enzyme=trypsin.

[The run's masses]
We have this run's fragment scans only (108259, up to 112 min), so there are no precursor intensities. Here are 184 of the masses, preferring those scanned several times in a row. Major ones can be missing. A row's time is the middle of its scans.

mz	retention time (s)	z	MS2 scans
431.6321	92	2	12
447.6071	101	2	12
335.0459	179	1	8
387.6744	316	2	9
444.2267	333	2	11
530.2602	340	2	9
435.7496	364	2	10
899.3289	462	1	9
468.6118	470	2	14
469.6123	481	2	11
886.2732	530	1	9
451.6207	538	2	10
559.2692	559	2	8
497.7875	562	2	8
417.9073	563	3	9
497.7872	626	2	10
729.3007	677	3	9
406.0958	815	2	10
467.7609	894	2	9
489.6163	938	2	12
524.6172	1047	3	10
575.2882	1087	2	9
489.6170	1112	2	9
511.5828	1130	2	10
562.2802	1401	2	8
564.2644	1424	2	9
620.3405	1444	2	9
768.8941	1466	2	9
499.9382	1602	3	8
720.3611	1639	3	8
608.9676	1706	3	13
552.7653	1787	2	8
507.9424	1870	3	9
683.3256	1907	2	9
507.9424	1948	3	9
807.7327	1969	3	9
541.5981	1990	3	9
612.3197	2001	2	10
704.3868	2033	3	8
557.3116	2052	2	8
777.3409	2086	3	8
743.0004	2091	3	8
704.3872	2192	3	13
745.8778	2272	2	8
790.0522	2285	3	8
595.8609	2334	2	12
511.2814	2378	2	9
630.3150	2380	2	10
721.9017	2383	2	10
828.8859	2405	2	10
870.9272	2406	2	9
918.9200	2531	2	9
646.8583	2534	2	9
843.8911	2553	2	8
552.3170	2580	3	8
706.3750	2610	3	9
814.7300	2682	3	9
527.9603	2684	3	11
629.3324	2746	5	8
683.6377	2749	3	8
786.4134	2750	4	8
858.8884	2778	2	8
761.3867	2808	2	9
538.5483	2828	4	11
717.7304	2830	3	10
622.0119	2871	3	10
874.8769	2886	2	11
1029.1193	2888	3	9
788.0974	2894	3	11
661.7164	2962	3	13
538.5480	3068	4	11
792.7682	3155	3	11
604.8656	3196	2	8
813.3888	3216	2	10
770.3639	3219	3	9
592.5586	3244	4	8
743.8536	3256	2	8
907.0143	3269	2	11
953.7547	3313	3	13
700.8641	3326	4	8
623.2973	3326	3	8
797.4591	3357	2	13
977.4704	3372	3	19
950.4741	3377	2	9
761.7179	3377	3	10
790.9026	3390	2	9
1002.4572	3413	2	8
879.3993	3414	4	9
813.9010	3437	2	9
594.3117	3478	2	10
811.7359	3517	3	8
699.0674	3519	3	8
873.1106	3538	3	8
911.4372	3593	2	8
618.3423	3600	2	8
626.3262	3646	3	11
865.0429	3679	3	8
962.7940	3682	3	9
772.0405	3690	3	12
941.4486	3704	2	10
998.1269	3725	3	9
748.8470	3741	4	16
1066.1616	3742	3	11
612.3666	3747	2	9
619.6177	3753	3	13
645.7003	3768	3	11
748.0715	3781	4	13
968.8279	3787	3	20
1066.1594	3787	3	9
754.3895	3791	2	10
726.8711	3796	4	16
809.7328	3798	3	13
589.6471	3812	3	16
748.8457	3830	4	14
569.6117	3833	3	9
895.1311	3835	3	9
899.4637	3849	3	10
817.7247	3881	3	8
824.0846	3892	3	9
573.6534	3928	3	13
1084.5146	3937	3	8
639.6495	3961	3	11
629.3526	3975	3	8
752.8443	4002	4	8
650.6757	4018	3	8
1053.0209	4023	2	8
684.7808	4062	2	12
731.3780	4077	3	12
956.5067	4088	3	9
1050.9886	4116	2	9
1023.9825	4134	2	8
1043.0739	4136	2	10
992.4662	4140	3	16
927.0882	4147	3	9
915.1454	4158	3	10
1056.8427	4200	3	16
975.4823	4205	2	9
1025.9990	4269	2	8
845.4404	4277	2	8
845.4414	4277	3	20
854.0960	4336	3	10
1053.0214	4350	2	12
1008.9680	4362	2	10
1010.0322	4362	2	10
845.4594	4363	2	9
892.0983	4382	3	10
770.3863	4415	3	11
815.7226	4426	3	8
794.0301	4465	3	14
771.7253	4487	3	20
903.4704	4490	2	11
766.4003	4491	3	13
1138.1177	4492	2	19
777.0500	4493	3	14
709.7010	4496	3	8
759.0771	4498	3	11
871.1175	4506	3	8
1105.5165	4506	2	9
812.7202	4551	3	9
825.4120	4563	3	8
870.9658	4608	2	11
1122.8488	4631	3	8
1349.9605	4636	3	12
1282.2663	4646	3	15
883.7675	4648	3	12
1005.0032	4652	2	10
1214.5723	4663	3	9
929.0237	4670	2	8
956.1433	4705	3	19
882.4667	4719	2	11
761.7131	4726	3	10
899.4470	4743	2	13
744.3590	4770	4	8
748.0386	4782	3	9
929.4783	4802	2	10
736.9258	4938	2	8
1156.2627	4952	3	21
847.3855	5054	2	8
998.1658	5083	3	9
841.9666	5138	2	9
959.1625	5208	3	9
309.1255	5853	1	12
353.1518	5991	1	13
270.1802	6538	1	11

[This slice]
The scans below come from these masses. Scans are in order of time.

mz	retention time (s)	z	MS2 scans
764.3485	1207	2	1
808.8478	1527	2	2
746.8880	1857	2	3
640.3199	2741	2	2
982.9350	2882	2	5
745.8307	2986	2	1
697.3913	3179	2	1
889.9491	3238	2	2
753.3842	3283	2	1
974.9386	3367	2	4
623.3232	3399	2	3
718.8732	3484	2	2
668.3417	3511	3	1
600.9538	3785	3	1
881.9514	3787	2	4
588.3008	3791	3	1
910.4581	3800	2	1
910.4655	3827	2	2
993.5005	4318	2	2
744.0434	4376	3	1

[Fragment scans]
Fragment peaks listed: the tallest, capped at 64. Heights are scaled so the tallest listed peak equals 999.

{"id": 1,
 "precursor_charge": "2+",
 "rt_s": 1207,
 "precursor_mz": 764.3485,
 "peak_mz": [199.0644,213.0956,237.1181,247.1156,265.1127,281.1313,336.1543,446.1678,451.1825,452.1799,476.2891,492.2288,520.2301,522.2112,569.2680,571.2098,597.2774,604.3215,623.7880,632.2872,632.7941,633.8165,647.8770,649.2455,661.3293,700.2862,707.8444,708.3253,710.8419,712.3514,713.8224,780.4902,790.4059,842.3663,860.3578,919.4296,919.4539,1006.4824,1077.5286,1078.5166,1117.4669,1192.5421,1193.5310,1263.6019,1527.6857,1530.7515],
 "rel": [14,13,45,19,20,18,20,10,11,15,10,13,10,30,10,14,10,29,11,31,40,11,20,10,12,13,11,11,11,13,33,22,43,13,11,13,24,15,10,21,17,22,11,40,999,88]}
Interpretation: TYADASEWEEKAK
Estimated confidence: 0.99
Lower-ranked matches: n/a
Labelled peaks: 604.3215 is y5, 790.4059 is y6, 919.4539 is y7, 1006.4824 is y8, 1077.5286 is y9, 1192.5421 is y10, 1263.6019 is y11, 632.2872 is y11++, 713.8224 is y12++, 336.1543 is b3, 451.1825 is b4, 522.2112 is b5, 623.7880 is y11-NH3++, 1527.6857 is precursor, 632.7941 is y11++ isotope

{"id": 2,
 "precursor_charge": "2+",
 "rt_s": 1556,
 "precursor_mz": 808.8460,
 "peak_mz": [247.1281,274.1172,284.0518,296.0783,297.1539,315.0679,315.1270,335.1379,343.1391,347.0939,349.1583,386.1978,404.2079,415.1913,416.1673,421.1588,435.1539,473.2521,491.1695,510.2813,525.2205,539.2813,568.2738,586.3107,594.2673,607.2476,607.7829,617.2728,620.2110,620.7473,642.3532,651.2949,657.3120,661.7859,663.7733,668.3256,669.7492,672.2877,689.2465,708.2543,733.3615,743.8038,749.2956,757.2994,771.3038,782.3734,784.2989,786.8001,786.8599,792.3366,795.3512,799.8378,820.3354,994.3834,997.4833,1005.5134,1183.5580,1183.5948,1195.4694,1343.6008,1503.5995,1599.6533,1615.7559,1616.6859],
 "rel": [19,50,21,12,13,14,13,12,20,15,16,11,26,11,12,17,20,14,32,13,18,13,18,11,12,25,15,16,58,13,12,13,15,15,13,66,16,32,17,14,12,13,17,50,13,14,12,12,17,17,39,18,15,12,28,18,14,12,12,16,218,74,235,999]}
Interpretation: IC(cam)C(cam)GESLETYEAGK
Estimated confidence: 0.99
Lower-ranked matches: n/a
Labelled peaks: 404.2079 is y4, 668.3256 is y6, 997.4833 is y9, 1183.5580 is y11, 1343.6008 is y12, 672.2877 is y12++, 1503.5995 is y13, 274.1172 is b2, 491.1695 is b4, 620.2110 is b5, 820.3354 is b7, 386.1978 is y4-H2O, 651.2949 is y6-NH3, 663.7733 is y12-NH3++, 743.8038 is y13-NH3++, 689.2465 is b6-H2O, 1195.4694 is b10-H2O, 792.3366 is a7, 799.8378 is precursor-H2O++, 1616.6859 is precursor

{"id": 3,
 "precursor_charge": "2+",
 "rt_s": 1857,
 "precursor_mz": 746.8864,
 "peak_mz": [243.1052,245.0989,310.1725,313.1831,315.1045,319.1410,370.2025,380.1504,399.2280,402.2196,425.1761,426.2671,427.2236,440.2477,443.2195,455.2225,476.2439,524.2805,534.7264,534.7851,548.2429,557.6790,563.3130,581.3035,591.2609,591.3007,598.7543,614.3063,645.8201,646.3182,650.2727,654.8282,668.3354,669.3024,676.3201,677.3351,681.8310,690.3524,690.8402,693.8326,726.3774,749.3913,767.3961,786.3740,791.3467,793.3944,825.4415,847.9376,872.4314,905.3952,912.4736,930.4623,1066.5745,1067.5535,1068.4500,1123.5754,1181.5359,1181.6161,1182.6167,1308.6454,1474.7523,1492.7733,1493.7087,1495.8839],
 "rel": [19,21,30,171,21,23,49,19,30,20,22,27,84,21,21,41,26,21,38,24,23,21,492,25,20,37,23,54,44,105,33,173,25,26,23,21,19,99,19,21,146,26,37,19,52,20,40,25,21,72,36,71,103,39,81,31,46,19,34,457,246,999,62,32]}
Interpretation: IAQGGPGSVYPGVYK
Estimated confidence: 0.99
Lower-ranked matches: n/a
Labelled peaks: 310.1725 is y2, 563.3130 is y5, 726.3774 is y6, 825.4415 is y7, 912.4736 is y8, 1123.5754 is y11, 1308.6454 is y13, 654.8282 is y13++, 690.3524 is y14++, 313.1831 is b3, 370.2025 is b4, 427.2236 is b5, 524.2805 is b6, 581.3035 is b7, 668.3354 is b8, 767.3961 is b9, 930.4623 is b10, 476.2439 is y9-H2O++, 645.8201 is y13-H2O++, 646.3182 is y13-NH3++, 681.8310 is y14-NH3++, 749.3913 is b9-H2O, 1492.7733 is precursor, 243.1052 is int(QGG)

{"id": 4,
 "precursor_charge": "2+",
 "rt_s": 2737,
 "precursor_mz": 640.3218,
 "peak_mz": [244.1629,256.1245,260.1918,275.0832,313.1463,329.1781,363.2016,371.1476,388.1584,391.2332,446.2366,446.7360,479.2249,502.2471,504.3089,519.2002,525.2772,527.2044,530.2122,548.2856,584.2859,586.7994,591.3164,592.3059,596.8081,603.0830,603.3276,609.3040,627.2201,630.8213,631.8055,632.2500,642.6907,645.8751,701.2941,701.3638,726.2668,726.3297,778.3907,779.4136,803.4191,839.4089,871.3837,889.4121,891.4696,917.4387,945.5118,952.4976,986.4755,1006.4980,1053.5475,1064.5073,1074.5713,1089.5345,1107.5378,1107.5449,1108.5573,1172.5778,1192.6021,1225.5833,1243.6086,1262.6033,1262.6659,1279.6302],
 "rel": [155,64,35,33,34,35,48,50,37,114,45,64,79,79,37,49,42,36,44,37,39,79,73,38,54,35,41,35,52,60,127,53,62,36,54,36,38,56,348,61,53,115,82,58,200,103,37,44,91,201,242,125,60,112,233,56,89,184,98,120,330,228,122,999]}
Interpretation: no peptide assigned

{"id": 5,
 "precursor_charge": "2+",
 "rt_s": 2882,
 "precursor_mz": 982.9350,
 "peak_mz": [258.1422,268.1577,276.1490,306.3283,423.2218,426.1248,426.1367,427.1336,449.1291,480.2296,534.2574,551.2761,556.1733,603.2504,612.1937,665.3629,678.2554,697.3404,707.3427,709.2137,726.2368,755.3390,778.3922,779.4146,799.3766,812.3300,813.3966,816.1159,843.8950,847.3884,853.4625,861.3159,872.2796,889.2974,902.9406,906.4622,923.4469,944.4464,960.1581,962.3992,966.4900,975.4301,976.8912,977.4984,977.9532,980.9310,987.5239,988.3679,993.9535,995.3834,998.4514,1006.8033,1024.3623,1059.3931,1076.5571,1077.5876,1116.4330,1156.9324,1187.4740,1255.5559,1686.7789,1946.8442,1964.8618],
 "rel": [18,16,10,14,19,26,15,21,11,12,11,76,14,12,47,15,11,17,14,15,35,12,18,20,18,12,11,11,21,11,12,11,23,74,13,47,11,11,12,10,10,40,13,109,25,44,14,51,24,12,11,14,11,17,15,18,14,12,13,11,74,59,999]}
Interpretation: YDM(ox)EGNYVAGANIAGFEK
Estimated confidence: 0.99
Lower-ranked matches: n/a
Labelled peaks: 423.2218 is y3, 551.2761 is y5, 906.4622 is y9, 977.4984 is y10, 1076.5571 is y11, 1686.7789 is y16, 843.8950 is y16++, 426.1367 is b3, 612.1937 is b5, 726.2368 is b6, 889.2974 is b7, 988.3679 is b8, 1059.3931 is b9, 1116.4330 is b10, 1187.4740 is b11, 258.1422 is y2-H2O, 534.2574 is y5-NH3, 697.3404 is y14-NH3++, 709.2137 is b6-NH3, 872.2796 is b7-NH3, 1964.8618 is precursor, 449.1291 is int(DM(ox)EG)

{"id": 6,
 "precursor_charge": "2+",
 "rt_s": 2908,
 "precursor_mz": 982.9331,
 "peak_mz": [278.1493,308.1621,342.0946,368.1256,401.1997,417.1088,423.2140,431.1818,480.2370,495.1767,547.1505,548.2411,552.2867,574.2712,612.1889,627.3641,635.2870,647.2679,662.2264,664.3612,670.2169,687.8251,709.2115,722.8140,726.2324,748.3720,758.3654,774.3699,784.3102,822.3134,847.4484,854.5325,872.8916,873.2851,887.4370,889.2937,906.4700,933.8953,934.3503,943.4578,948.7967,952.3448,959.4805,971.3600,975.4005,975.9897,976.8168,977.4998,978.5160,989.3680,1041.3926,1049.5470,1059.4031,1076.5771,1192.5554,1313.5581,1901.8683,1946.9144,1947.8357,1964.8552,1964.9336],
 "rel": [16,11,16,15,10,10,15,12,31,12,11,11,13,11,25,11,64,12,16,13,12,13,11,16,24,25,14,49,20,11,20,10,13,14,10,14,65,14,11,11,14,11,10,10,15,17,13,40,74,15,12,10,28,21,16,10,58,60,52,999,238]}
The same precursor as scan 5 and at about the same time. Shared peaks include that scan's b5, b6, b7, b9, y3, y9, y10 and y11.
Interpretation: YDM(ox)EGNYVAGANIAGFEK
Estimated confidence: 0.90
Lower-ranked matches: n/a
Labelled peaks: 423.2140 is y3, 480.2370 is y4, 664.3612 is y6, 906.4700 is y9, 977.4998 is y10, 1076.5771 is y11, 612.1889 is b5, 726.2324 is b6, 889.2937 is b7, 1059.4031 is b9, 959.4805 is y10-H2O, 709.2115 is b6-NH3, 1041.3926 is b9-H2O, 1964.8552 is precursor

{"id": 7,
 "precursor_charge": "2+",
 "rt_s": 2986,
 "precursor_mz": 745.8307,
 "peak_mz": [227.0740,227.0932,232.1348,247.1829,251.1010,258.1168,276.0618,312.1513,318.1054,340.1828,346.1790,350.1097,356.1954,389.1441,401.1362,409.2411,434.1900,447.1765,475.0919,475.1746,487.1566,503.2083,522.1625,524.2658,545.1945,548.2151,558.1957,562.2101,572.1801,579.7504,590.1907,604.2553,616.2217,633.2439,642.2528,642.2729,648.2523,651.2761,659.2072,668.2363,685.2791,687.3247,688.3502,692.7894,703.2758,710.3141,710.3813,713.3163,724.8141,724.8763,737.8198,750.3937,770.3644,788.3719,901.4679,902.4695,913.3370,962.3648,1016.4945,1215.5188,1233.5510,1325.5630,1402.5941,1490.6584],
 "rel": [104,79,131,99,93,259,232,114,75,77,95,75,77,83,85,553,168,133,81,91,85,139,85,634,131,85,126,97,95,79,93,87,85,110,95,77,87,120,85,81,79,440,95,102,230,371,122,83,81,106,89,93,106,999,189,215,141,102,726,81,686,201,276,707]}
Interpretation: AWGC(cam)DLTYDYVK
Estimated confidence: 0.99
Lower-ranked matches: n/a
Labelled peaks: 409.2411 is y3, 524.2658 is y4, 687.3247 is y5, 788.3719 is y6, 901.4679 is y7, 1016.4945 is y8, 1233.5510 is y10, 710.3141 is y11++, 475.1746 is b4, 590.1907 is b5, 703.2758 is b6, 770.3644 is y6-H2O, 579.7504 is y9-H2O++, 1215.5188 is y10-H2O, 1402.5941 is y11-NH3, 572.1801 is b5-H2O, 685.2791 is b6-H2O, 447.1765 is a4, 1490.6584 is precursor, 276.0618 is int(C(cam)D), 389.1441 is int(C(cam)DL), 902.4695 is y7 isotope

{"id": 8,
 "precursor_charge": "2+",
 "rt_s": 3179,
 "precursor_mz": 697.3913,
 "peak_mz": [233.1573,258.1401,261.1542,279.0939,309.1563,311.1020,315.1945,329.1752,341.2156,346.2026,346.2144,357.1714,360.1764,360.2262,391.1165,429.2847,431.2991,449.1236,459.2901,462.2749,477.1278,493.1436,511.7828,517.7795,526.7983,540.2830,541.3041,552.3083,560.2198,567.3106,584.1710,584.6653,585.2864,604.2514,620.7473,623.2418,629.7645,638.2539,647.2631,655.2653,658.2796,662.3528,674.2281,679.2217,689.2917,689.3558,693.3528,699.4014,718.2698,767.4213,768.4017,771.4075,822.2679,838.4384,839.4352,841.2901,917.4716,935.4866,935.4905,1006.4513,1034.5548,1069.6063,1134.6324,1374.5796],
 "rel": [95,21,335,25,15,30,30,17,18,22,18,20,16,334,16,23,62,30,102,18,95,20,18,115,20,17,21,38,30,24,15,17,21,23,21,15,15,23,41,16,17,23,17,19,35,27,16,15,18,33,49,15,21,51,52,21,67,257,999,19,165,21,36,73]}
Interpretation: FLVVPASQTIYR
Estimated confidence: 0.90
Lower-ranked matches: n/a
Labelled peaks: 552.3083 is y4, 838.4384 is y7, 935.4905 is y8, 1034.5548 is y9, 517.7795 is y9++, 567.3106 is y10++, 261.1542 is b2, 360.2262 is b3, 459.2901 is b4, 662.3528 is y5-H2O, 917.4716 is y8-H2O, 431.2991 is a4, 839.4352 is y7 isotope

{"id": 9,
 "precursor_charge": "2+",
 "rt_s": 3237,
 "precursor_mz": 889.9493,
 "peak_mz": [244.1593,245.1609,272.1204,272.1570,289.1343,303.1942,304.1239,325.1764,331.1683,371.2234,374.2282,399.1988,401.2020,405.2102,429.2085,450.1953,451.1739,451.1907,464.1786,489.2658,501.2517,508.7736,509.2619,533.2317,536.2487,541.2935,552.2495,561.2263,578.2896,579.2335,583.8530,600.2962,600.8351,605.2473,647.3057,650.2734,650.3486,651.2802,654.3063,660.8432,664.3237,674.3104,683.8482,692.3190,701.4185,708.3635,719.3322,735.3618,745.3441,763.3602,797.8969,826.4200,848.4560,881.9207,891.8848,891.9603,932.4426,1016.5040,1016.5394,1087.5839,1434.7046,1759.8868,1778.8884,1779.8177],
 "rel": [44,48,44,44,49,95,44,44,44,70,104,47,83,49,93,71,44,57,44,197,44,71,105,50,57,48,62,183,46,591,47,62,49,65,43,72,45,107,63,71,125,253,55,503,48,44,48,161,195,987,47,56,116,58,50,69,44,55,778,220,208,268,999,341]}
Interpretation: GAYTGEIAPAM(ox)LVDAGVK
Estimated confidence: 0.90
Lower-ranked matches: n/a
Labelled peaks: 489.2658 is y5, 701.4185 is y7, 848.4560 is y8, 1016.5394 is y10, 508.7736 is y10++, 1087.5839 is y11, 600.8351 is y12++, 450.1953 is b5, 579.2335 is b6, 692.3190 is b7, 763.3602 is b8, 561.2263 is b6-H2O, 674.3104 is b7-H2O, 745.3441 is b8-H2O, 664.3237 is a7, 735.3618 is a8, 1778.8884 is precursor, 401.2020 is int(TGEI)

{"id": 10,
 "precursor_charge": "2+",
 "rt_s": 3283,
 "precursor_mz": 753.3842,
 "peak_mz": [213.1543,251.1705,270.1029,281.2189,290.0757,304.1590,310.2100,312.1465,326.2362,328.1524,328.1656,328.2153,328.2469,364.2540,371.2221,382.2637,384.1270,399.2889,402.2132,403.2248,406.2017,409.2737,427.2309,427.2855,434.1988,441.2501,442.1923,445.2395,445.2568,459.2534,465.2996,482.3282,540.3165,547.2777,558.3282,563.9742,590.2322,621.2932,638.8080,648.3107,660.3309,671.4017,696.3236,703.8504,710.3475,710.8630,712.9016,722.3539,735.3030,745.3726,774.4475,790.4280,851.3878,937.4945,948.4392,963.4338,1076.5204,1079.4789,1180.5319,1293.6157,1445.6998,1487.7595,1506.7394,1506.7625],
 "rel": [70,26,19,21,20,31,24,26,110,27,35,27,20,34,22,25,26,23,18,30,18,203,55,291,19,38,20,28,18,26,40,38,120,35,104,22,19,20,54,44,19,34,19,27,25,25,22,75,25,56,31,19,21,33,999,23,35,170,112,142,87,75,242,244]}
Interpretation: VILTMPETMSVER
Estimated confidence: 0.99
Lower-ranked matches: n/a
Labelled peaks: 304.1590 is y2, 403.2248 is y3, 621.2932 is y5, 722.3539 is y6, 851.3878 is y7, 948.4392 is y8, 1079.4789 is y9, 1180.5319 is y10, 1293.6157 is y11, 703.8504 is y12++, 213.1543 is b2, 326.2362 is b3, 427.2855 is b4, 558.3282 is b5, 638.8080 is y11-NH3++, 409.2737 is b4-H2O, 540.3165 is b5-H2O

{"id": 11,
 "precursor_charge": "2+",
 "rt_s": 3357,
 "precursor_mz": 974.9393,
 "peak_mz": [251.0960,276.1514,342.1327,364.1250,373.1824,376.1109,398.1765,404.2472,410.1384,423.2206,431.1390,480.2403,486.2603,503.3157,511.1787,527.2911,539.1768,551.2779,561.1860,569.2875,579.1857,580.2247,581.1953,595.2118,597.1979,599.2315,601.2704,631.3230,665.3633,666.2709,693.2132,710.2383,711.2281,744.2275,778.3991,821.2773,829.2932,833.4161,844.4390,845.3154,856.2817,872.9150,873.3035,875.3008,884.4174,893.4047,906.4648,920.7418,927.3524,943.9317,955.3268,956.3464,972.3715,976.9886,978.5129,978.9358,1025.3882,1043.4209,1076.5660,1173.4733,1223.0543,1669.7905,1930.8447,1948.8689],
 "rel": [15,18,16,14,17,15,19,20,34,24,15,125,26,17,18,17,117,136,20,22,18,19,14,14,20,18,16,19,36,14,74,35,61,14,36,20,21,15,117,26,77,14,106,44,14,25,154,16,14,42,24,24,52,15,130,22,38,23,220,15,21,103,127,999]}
Compared with scan 6, this peptide measures about 15.99 Da lighter. The peaks in common include scan 6's y3, y4, y9 and y11. Shifted by that mass: that scan's b6 to 710.2383, b7 to 873.3035, b9 to 1043.4209.
Interpretation: YDMEGNYVAGANIAGFEK
Estimated confidence: 0.99
Lower-ranked matches: n/a
Labelled peaks: 276.1514 is y2, 423.2206 is y3, 480.2403 is y4, 551.2779 is y5, 778.3991 is y7, 906.4648 is y9, 1076.5660 is y11, 893.4047 is y17++, 410.1384 is b3, 539.1768 is b4, 710.2383 is b6, 873.3035 is b7, 972.3715 is b8, 1043.4209 is b9, 693.2132 is b6-NH3, 856.2817 is b7-NH3, 1025.3882 is b9-H2O, 511.1787 is a4, 1948.8689 is precursor

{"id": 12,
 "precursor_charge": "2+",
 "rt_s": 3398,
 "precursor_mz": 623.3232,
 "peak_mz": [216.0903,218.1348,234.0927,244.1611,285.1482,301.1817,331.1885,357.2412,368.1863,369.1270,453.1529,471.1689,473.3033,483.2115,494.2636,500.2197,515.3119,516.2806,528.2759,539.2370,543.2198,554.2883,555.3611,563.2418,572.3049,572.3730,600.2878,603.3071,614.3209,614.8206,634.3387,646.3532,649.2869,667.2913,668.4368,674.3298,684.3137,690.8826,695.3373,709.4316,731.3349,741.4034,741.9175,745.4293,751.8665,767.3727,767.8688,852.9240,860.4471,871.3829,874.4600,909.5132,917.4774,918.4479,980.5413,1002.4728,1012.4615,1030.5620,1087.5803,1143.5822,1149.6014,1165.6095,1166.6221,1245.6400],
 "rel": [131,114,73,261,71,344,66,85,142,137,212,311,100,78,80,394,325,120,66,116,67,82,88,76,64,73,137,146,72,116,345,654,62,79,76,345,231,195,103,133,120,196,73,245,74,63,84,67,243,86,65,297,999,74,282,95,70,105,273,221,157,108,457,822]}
Interpretation: TGGLGDVMSALPK
Estimated confidence: 0.99
Lower-ranked matches: n/a
Labelled peaks: 244.1611 is y2, 357.2412 is y3, 515.3119 is y5, 646.3532 is y6, 745.4293 is y7, 860.4471 is y8, 917.4774 is y9, 1030.5620 is y10, 1087.5803 is y11, 600.2878 is b7, 731.3349 is b8, 1002.4728 is b11, 368.1863 is b5-H2O, 483.2115 is b6-H2O, 871.3829 is b10-H2O, 614.3209 is precursor-H2O++, 614.8206 is precursor-NH3++, 1245.6400 is precursor

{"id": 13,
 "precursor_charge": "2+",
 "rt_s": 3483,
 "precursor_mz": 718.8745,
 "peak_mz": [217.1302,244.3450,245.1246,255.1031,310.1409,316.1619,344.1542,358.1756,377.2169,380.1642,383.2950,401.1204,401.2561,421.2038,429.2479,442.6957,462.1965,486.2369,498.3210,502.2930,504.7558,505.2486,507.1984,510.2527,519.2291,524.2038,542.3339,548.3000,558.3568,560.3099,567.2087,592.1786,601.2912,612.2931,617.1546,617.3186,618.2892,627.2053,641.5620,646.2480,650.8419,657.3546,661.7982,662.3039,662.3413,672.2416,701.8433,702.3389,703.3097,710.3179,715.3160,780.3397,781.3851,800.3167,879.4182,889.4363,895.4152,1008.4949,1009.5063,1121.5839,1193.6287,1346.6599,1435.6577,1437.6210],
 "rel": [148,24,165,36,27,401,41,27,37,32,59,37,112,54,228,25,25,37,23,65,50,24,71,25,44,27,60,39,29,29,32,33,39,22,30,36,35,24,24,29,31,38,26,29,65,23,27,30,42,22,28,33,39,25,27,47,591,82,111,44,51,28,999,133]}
Interpretation: MIAIIDYDAGNIK
Estimated confidence: 0.99
Lower-ranked matches: n/a
Labelled peaks: 502.2930 is y5, 617.3186 is y6, 895.4152 is y8, 1008.4949 is y9, 504.7558 is y9++, 1121.5839 is y10, 316.1619 is b3, 429.2479 is b4, 542.3339 is b5, 657.3546 is b6, 401.2561 is a4

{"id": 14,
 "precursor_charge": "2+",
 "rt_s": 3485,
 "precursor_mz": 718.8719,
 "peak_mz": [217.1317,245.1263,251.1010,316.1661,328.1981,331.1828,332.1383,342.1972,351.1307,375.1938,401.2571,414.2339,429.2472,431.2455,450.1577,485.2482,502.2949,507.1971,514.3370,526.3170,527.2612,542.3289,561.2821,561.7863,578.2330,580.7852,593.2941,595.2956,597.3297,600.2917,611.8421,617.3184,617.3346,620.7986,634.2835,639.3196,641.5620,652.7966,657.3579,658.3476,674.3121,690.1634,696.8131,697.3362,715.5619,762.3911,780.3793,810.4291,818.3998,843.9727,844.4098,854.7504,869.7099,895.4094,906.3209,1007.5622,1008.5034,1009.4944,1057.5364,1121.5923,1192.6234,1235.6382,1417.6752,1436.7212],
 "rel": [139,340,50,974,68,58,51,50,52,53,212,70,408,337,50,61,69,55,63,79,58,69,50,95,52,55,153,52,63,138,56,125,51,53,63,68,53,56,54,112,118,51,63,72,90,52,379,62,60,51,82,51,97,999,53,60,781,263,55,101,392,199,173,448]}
Same precursor as scan 13 and at about the same time. The peaks in common include that scan's b4, b5, b6, y5, y6, y8, y9 and y10.
Interpretation: MIAIIDYDAGNIK
Estimated confidence: 0.99
Lower-ranked matches: n/a
Labelled peaks: 502.2949 is y5, 617.3184 is y6, 780.3793 is y7, 895.4094 is y8, 1008.5034 is y9, 1121.5923 is y10, 561.2821 is y10++, 1192.6234 is y11, 245.1263 is b2, 316.1661 is b3, 429.2472 is b4, 542.3289 is b5, 657.3579 is b6, 414.2339 is y4-NH3, 600.2917 is y6-NH3, 217.1317 is a2, 401.2571 is a4, 514.3370 is a5, 342.1972 is int(IID)

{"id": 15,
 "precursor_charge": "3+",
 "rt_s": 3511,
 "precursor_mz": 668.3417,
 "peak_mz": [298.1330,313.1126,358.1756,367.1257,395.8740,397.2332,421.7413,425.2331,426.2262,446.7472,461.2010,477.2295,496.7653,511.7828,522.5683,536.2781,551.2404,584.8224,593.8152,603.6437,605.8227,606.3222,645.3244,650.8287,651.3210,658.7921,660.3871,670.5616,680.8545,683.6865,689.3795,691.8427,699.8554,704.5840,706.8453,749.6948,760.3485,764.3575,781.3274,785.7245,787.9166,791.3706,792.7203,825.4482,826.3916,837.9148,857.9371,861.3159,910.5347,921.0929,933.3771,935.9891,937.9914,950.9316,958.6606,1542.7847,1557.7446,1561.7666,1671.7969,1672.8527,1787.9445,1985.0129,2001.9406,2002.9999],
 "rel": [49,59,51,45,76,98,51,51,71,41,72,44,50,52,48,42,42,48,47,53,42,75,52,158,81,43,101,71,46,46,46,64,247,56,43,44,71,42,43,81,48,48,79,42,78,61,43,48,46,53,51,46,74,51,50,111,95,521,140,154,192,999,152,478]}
Interpretation: QSLIYGMGDQHLDIVVSK
Estimated confidence: 0.90
Lower-ranked matches: n/a
Labelled peaks: 660.3871 is y6, 910.5347 is y8, 605.8227 is y11++, 699.8554 is y13++, 1561.7666 is y14, 837.9148 is y15++, 1787.9445 is y16, 937.9914 is y17++, 425.2331 is b4-NH3, 645.3244 is b6-NH3

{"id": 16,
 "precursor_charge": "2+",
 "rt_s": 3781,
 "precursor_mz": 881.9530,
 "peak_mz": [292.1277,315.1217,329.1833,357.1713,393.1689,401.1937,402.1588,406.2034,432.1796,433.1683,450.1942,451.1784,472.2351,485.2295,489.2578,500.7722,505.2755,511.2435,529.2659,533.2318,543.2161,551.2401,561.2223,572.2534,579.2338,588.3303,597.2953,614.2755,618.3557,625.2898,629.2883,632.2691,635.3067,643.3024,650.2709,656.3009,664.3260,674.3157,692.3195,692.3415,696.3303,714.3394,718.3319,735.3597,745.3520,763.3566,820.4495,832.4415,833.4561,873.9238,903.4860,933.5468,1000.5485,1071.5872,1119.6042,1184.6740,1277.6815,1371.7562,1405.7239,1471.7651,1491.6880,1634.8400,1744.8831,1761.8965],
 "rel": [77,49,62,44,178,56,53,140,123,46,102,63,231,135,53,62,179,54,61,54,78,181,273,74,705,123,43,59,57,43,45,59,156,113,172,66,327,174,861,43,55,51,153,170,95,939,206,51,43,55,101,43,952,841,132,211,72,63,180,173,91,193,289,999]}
Compared with scan 9, the neutral mass is about 15.99 Da lighter. Shared peaks include scan 9's b5, b6, b7, b8 and y5. Shifted by that mass, divided by the ion's charge: scan 9's y10 to 1000.5485, y10++ to 500.7722, y11 to 1071.5872.
Interpretation: GAYTGEIAPAMLVDAGVK
Estimated confidence: 0.99
Lower-ranked matches: n/a
Labelled peaks: 489.2578 is y5, 588.3303 is y6, 832.4415 is y8, 903.4860 is y9, 1000.5485 is y10, 500.7722 is y10++, 1071.5872 is y11, 1184.6740 is y12, 1471.7651 is y15, 1634.8400 is y16, 292.1277 is b3, 393.1689 is b4, 450.1942 is b5, 579.2338 is b6, 692.3195 is b7, 763.3566 is b8, 472.2351 is y5-NH3, 432.1796 is b5-H2O, 561.2223 is b6-H2O, 674.3157 is b7-H2O, 745.3520 is b8-H2O, 551.2401 is a6, 664.3260 is a7, 735.3597 is a8, 451.1784 is int(YTGE)
Further peaks fit a co-eluting peptide: GIDAQSAADITTIVMQK (2+, m/z 881.45): 357.1713 is b4, 485.2295 is b5, 505.2755 is y4, 618.3557 is y5, 643.3024 is b7, 714.3394 is b8, 820.4495 is y7, 1119.6042 is y10, 1405.7239 is y13

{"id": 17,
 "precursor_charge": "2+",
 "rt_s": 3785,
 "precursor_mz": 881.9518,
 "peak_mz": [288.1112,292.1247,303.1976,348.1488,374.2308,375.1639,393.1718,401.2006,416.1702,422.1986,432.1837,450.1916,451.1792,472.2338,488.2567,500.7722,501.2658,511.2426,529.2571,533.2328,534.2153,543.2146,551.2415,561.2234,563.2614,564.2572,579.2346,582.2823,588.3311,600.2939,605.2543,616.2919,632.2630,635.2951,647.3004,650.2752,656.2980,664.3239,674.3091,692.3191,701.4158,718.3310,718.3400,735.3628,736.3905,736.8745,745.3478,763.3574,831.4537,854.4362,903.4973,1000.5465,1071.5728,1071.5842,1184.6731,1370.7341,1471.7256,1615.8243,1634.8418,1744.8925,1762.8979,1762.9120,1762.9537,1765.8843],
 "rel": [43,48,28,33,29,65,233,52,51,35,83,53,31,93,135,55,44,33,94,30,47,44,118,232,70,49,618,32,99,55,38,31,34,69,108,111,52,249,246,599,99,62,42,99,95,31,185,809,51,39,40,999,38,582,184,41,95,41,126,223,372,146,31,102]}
The same precursor as scan 16 and at about the same time. Recurring here: scan 16's b8, y6, y9, y10, y10++, y11, y12 and y16.
Interpretation: GAYTGEIAPAMLVDAGVK
Estimated confidence: 0.99
Lower-ranked matches: n/a
Labelled peaks: 303.1976 is y3, 374.2308 is y4, 588.3311 is y6, 701.4158 is y7, 903.4973 is y9, 1000.5465 is y10, 500.7722 is y10++, 1071.5842 is y11, 1184.6731 is y12, 1370.7341 is y14, 736.3905 is y15++, 1634.8418 is y16, 292.1247 is b3, 393.1718 is b4, 450.1916 is b5, 579.2346 is b6, 692.3191 is b7, 763.3574 is b8, 472.2338 is y5-NH3, 375.1639 is b4-H2O, 432.1837 is b5-H2O, 561.2234 is b6-H2O, 674.3091 is b7-H2O, 745.3478 is b8-H2O, 422.1986 is a5, 551.2415 is a6, 664.3239 is a7, 735.3628 is a8, 1762.8979 is precursor, 401.2006 is int(TGEI), 451.1792 is int(YTGE)

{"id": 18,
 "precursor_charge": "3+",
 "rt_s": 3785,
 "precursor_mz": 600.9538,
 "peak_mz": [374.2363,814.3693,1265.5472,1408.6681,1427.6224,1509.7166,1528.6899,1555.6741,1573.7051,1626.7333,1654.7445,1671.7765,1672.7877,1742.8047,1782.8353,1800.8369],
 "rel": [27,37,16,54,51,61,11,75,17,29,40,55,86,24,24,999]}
Interpretation: no peptide assigned

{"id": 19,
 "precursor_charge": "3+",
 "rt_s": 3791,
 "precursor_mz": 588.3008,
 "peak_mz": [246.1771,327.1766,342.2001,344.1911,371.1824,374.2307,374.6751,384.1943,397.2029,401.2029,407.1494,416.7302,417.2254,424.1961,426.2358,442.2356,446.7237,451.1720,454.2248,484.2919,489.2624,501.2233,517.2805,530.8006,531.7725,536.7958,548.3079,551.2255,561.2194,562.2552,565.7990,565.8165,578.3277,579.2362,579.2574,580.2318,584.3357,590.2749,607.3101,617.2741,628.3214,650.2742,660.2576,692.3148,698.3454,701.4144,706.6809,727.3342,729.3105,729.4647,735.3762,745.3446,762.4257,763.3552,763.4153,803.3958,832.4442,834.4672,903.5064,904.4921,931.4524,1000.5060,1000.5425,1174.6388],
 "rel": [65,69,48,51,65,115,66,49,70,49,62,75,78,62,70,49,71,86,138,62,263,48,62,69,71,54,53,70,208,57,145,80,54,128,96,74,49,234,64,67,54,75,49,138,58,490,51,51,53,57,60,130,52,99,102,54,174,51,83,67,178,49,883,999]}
The same neutral mass as scan 17, at another charge and at about the same time. Shared peaks include scan 17's b6, b7, b8, y7 and y10.
Interpretation: GAYTGEIAPAMLVDAGVK
Estimated confidence: 0.90
Lower-ranked matches: n/a
Labelled peaks: 246.1771 is y2, 489.2624 is y5, 701.4144 is y7, 416.7302 is y8++, 1000.5425 is y10, 579.2362 is b6, 692.3148 is b7, 763.3552 is b8, 931.4524 is b10, 745.3446 is b8-H2O, 401.2029 is int(TGEI)

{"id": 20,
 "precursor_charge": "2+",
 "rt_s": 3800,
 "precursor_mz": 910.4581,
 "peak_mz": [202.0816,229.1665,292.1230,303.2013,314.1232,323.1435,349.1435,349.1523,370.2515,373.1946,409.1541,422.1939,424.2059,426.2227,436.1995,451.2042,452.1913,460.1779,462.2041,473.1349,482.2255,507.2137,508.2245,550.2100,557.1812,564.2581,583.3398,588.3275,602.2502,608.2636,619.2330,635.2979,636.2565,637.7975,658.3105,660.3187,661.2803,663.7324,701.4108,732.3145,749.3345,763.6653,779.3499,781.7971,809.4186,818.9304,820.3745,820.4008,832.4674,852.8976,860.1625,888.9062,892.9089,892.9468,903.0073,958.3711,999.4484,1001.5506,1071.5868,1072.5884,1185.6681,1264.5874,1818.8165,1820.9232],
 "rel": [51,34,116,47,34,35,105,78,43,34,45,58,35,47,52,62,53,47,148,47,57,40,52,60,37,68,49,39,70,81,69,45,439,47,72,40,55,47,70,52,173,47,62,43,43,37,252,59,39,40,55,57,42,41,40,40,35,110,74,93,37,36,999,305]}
Compared with scan 16, this peptide measures about 57.01 Da heavier. Recurring here: that scan's y6 and y11. Shifted by that mass: scan 16's b5 to 507.2137, b6 to 636.2565, b7 to 749.3345, b8 to 820.3745.
Interpretation: (cam)-GAYTGEIAPAMLVDAGVK
Estimated confidence: 0.75
Lower-ranked matches: n/a
Labelled peaks: 303.2013 is y3, 588.3275 is y6, 701.4108 is y7, 832.4674 is y8, 1071.5868 is y11, 349.1523 is b3, 507.2137 is b5, 636.2565 is b6, 749.3345 is b7, 820.3745 is b8, 809.4186 is y16-NH3++, 608.2636 is a6, 1072.5884 is y11 isotope

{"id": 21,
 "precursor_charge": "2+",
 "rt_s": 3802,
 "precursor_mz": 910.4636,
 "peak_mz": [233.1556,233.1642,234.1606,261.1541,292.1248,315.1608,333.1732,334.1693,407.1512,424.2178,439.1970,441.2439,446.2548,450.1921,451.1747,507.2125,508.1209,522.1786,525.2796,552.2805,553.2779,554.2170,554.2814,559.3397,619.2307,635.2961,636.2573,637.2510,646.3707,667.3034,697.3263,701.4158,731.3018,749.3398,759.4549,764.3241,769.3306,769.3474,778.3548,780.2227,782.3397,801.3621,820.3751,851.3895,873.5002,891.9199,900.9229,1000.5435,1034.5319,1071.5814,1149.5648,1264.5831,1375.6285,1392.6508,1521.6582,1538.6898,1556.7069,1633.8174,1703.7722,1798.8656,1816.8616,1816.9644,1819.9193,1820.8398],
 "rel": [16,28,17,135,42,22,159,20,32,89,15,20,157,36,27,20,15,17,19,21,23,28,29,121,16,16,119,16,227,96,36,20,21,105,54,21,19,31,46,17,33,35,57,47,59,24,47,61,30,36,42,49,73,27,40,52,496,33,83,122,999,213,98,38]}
Interpretation: (cam)-GAYTGEIAPAMLVDAGVK
Estimated confidence: 0.35
Lower-ranked matches: n/a
Labelled peaks: 701.4158 is y7, 1000.5435 is y10, 1071.5814 is y11, 450.1921 is b4, 507.2125 is b5, 636.2573 is b6, 749.3398 is b7, 820.3751 is b8, 1556.7069 is b16-H2O, 1819.9193 is precursor

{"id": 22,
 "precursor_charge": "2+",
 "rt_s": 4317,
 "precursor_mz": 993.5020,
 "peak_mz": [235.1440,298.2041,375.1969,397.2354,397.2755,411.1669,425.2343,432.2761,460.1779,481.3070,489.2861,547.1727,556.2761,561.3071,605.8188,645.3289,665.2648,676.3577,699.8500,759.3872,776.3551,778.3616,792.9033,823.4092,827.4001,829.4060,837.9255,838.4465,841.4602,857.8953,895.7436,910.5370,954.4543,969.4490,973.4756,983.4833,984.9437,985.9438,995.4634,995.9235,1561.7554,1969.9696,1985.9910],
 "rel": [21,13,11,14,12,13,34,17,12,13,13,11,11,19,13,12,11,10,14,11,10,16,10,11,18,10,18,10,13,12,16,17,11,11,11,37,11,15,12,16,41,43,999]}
Against scan 15, this peptide measures about 17.01 Da lighter. Shared peaks include that scan's y8, y11++, y13++, y14 and y15++.
Interpretation: (pyro)-QSLIYGMGDQHLDIVVSK
Estimated confidence: 0.90
Lower-ranked matches: n/a
Labelled peaks: 432.2761 is y4, 910.5370 is y8, 605.8188 is y11++, 699.8500 is y13++, 1561.7554 is y14, 837.9255 is y15++, 425.2343 is b4, 645.3289 is b6, 776.3551 is b7, 827.4001 is b15++, 829.4060 is y15-NH3++, 1985.9910 is precursor

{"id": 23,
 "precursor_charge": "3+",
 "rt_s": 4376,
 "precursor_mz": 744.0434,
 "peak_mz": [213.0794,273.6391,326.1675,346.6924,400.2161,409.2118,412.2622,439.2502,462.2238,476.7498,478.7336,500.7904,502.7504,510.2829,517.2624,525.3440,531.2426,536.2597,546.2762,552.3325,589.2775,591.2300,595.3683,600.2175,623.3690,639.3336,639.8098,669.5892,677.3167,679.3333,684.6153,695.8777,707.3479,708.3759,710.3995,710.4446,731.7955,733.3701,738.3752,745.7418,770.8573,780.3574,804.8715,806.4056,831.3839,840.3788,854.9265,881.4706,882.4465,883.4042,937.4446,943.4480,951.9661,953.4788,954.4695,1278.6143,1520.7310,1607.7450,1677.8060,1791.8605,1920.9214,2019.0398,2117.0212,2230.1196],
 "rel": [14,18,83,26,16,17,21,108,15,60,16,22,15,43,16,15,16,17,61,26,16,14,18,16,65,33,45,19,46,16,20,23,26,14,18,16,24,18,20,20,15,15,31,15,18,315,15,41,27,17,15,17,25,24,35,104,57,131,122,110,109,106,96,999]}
Interpretation: LPVELASGNAPDLIYMHFSR
Estimated confidence: 0.99
Lower-ranked matches: n/a
Labelled peaks: 409.2118 is y3, 546.2762 is y4, 273.6391 is y4++, 677.3167 is y5, 840.3788 is y6, 1278.6143 is y10, 639.8098 is y10++, 1520.7310 is y13, 1607.7450 is y14, 1791.8605 is y16, 1920.9214 is y17, 2117.0212 is y19, 439.2502 is b4, 552.3325 is b5, 623.3690 is b6, 710.3995 is b7, 881.4706 is b9, 831.3839 is y15-NH3++, 738.3752 is precursor-NH3+++, 2230.1196 is precursor, 326.1675 is int(PVE), 510.2829 is int(PVELA)

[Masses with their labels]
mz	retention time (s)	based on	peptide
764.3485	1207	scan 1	TYADASEWEEKAK
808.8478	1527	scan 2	IC(cam)C(cam)GESLETYEAGK
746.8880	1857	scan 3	IAQGGPGSVYPGVYK
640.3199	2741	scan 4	unknown
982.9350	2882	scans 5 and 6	YDM(ox)EGNYVAGANIAGFEK
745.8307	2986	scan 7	AWGC(cam)DLTYDYVK
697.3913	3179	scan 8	FLVVPASQTIYR
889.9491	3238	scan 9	GAYTGEIAPAM(ox)LVDAGVK
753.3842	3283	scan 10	VILTMPETMSVER
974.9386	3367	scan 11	YDMEGNYVAGANIAGFEK
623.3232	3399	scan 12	TGGLGDVMSALPK
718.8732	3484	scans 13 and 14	MIAIIDYDAGNIK
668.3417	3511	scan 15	QSLIYGMGDQHLDIVVSK
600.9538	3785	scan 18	unknown
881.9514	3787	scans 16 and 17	GAYTGEIAPAMLVDAGVK
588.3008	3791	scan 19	GAYTGEIAPAMLVDAGVK
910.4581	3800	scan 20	(cam)-GAYTGEIAPAMLVDAGVK (uncertain)
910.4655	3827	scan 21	(cam)-GAYTGEIAPAMLVDAGVK (only a guess)
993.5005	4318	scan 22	(pyro)-QSLIYGMGDQHLDIVVSK
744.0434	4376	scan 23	LPVELASGNAPDLIYMHFSR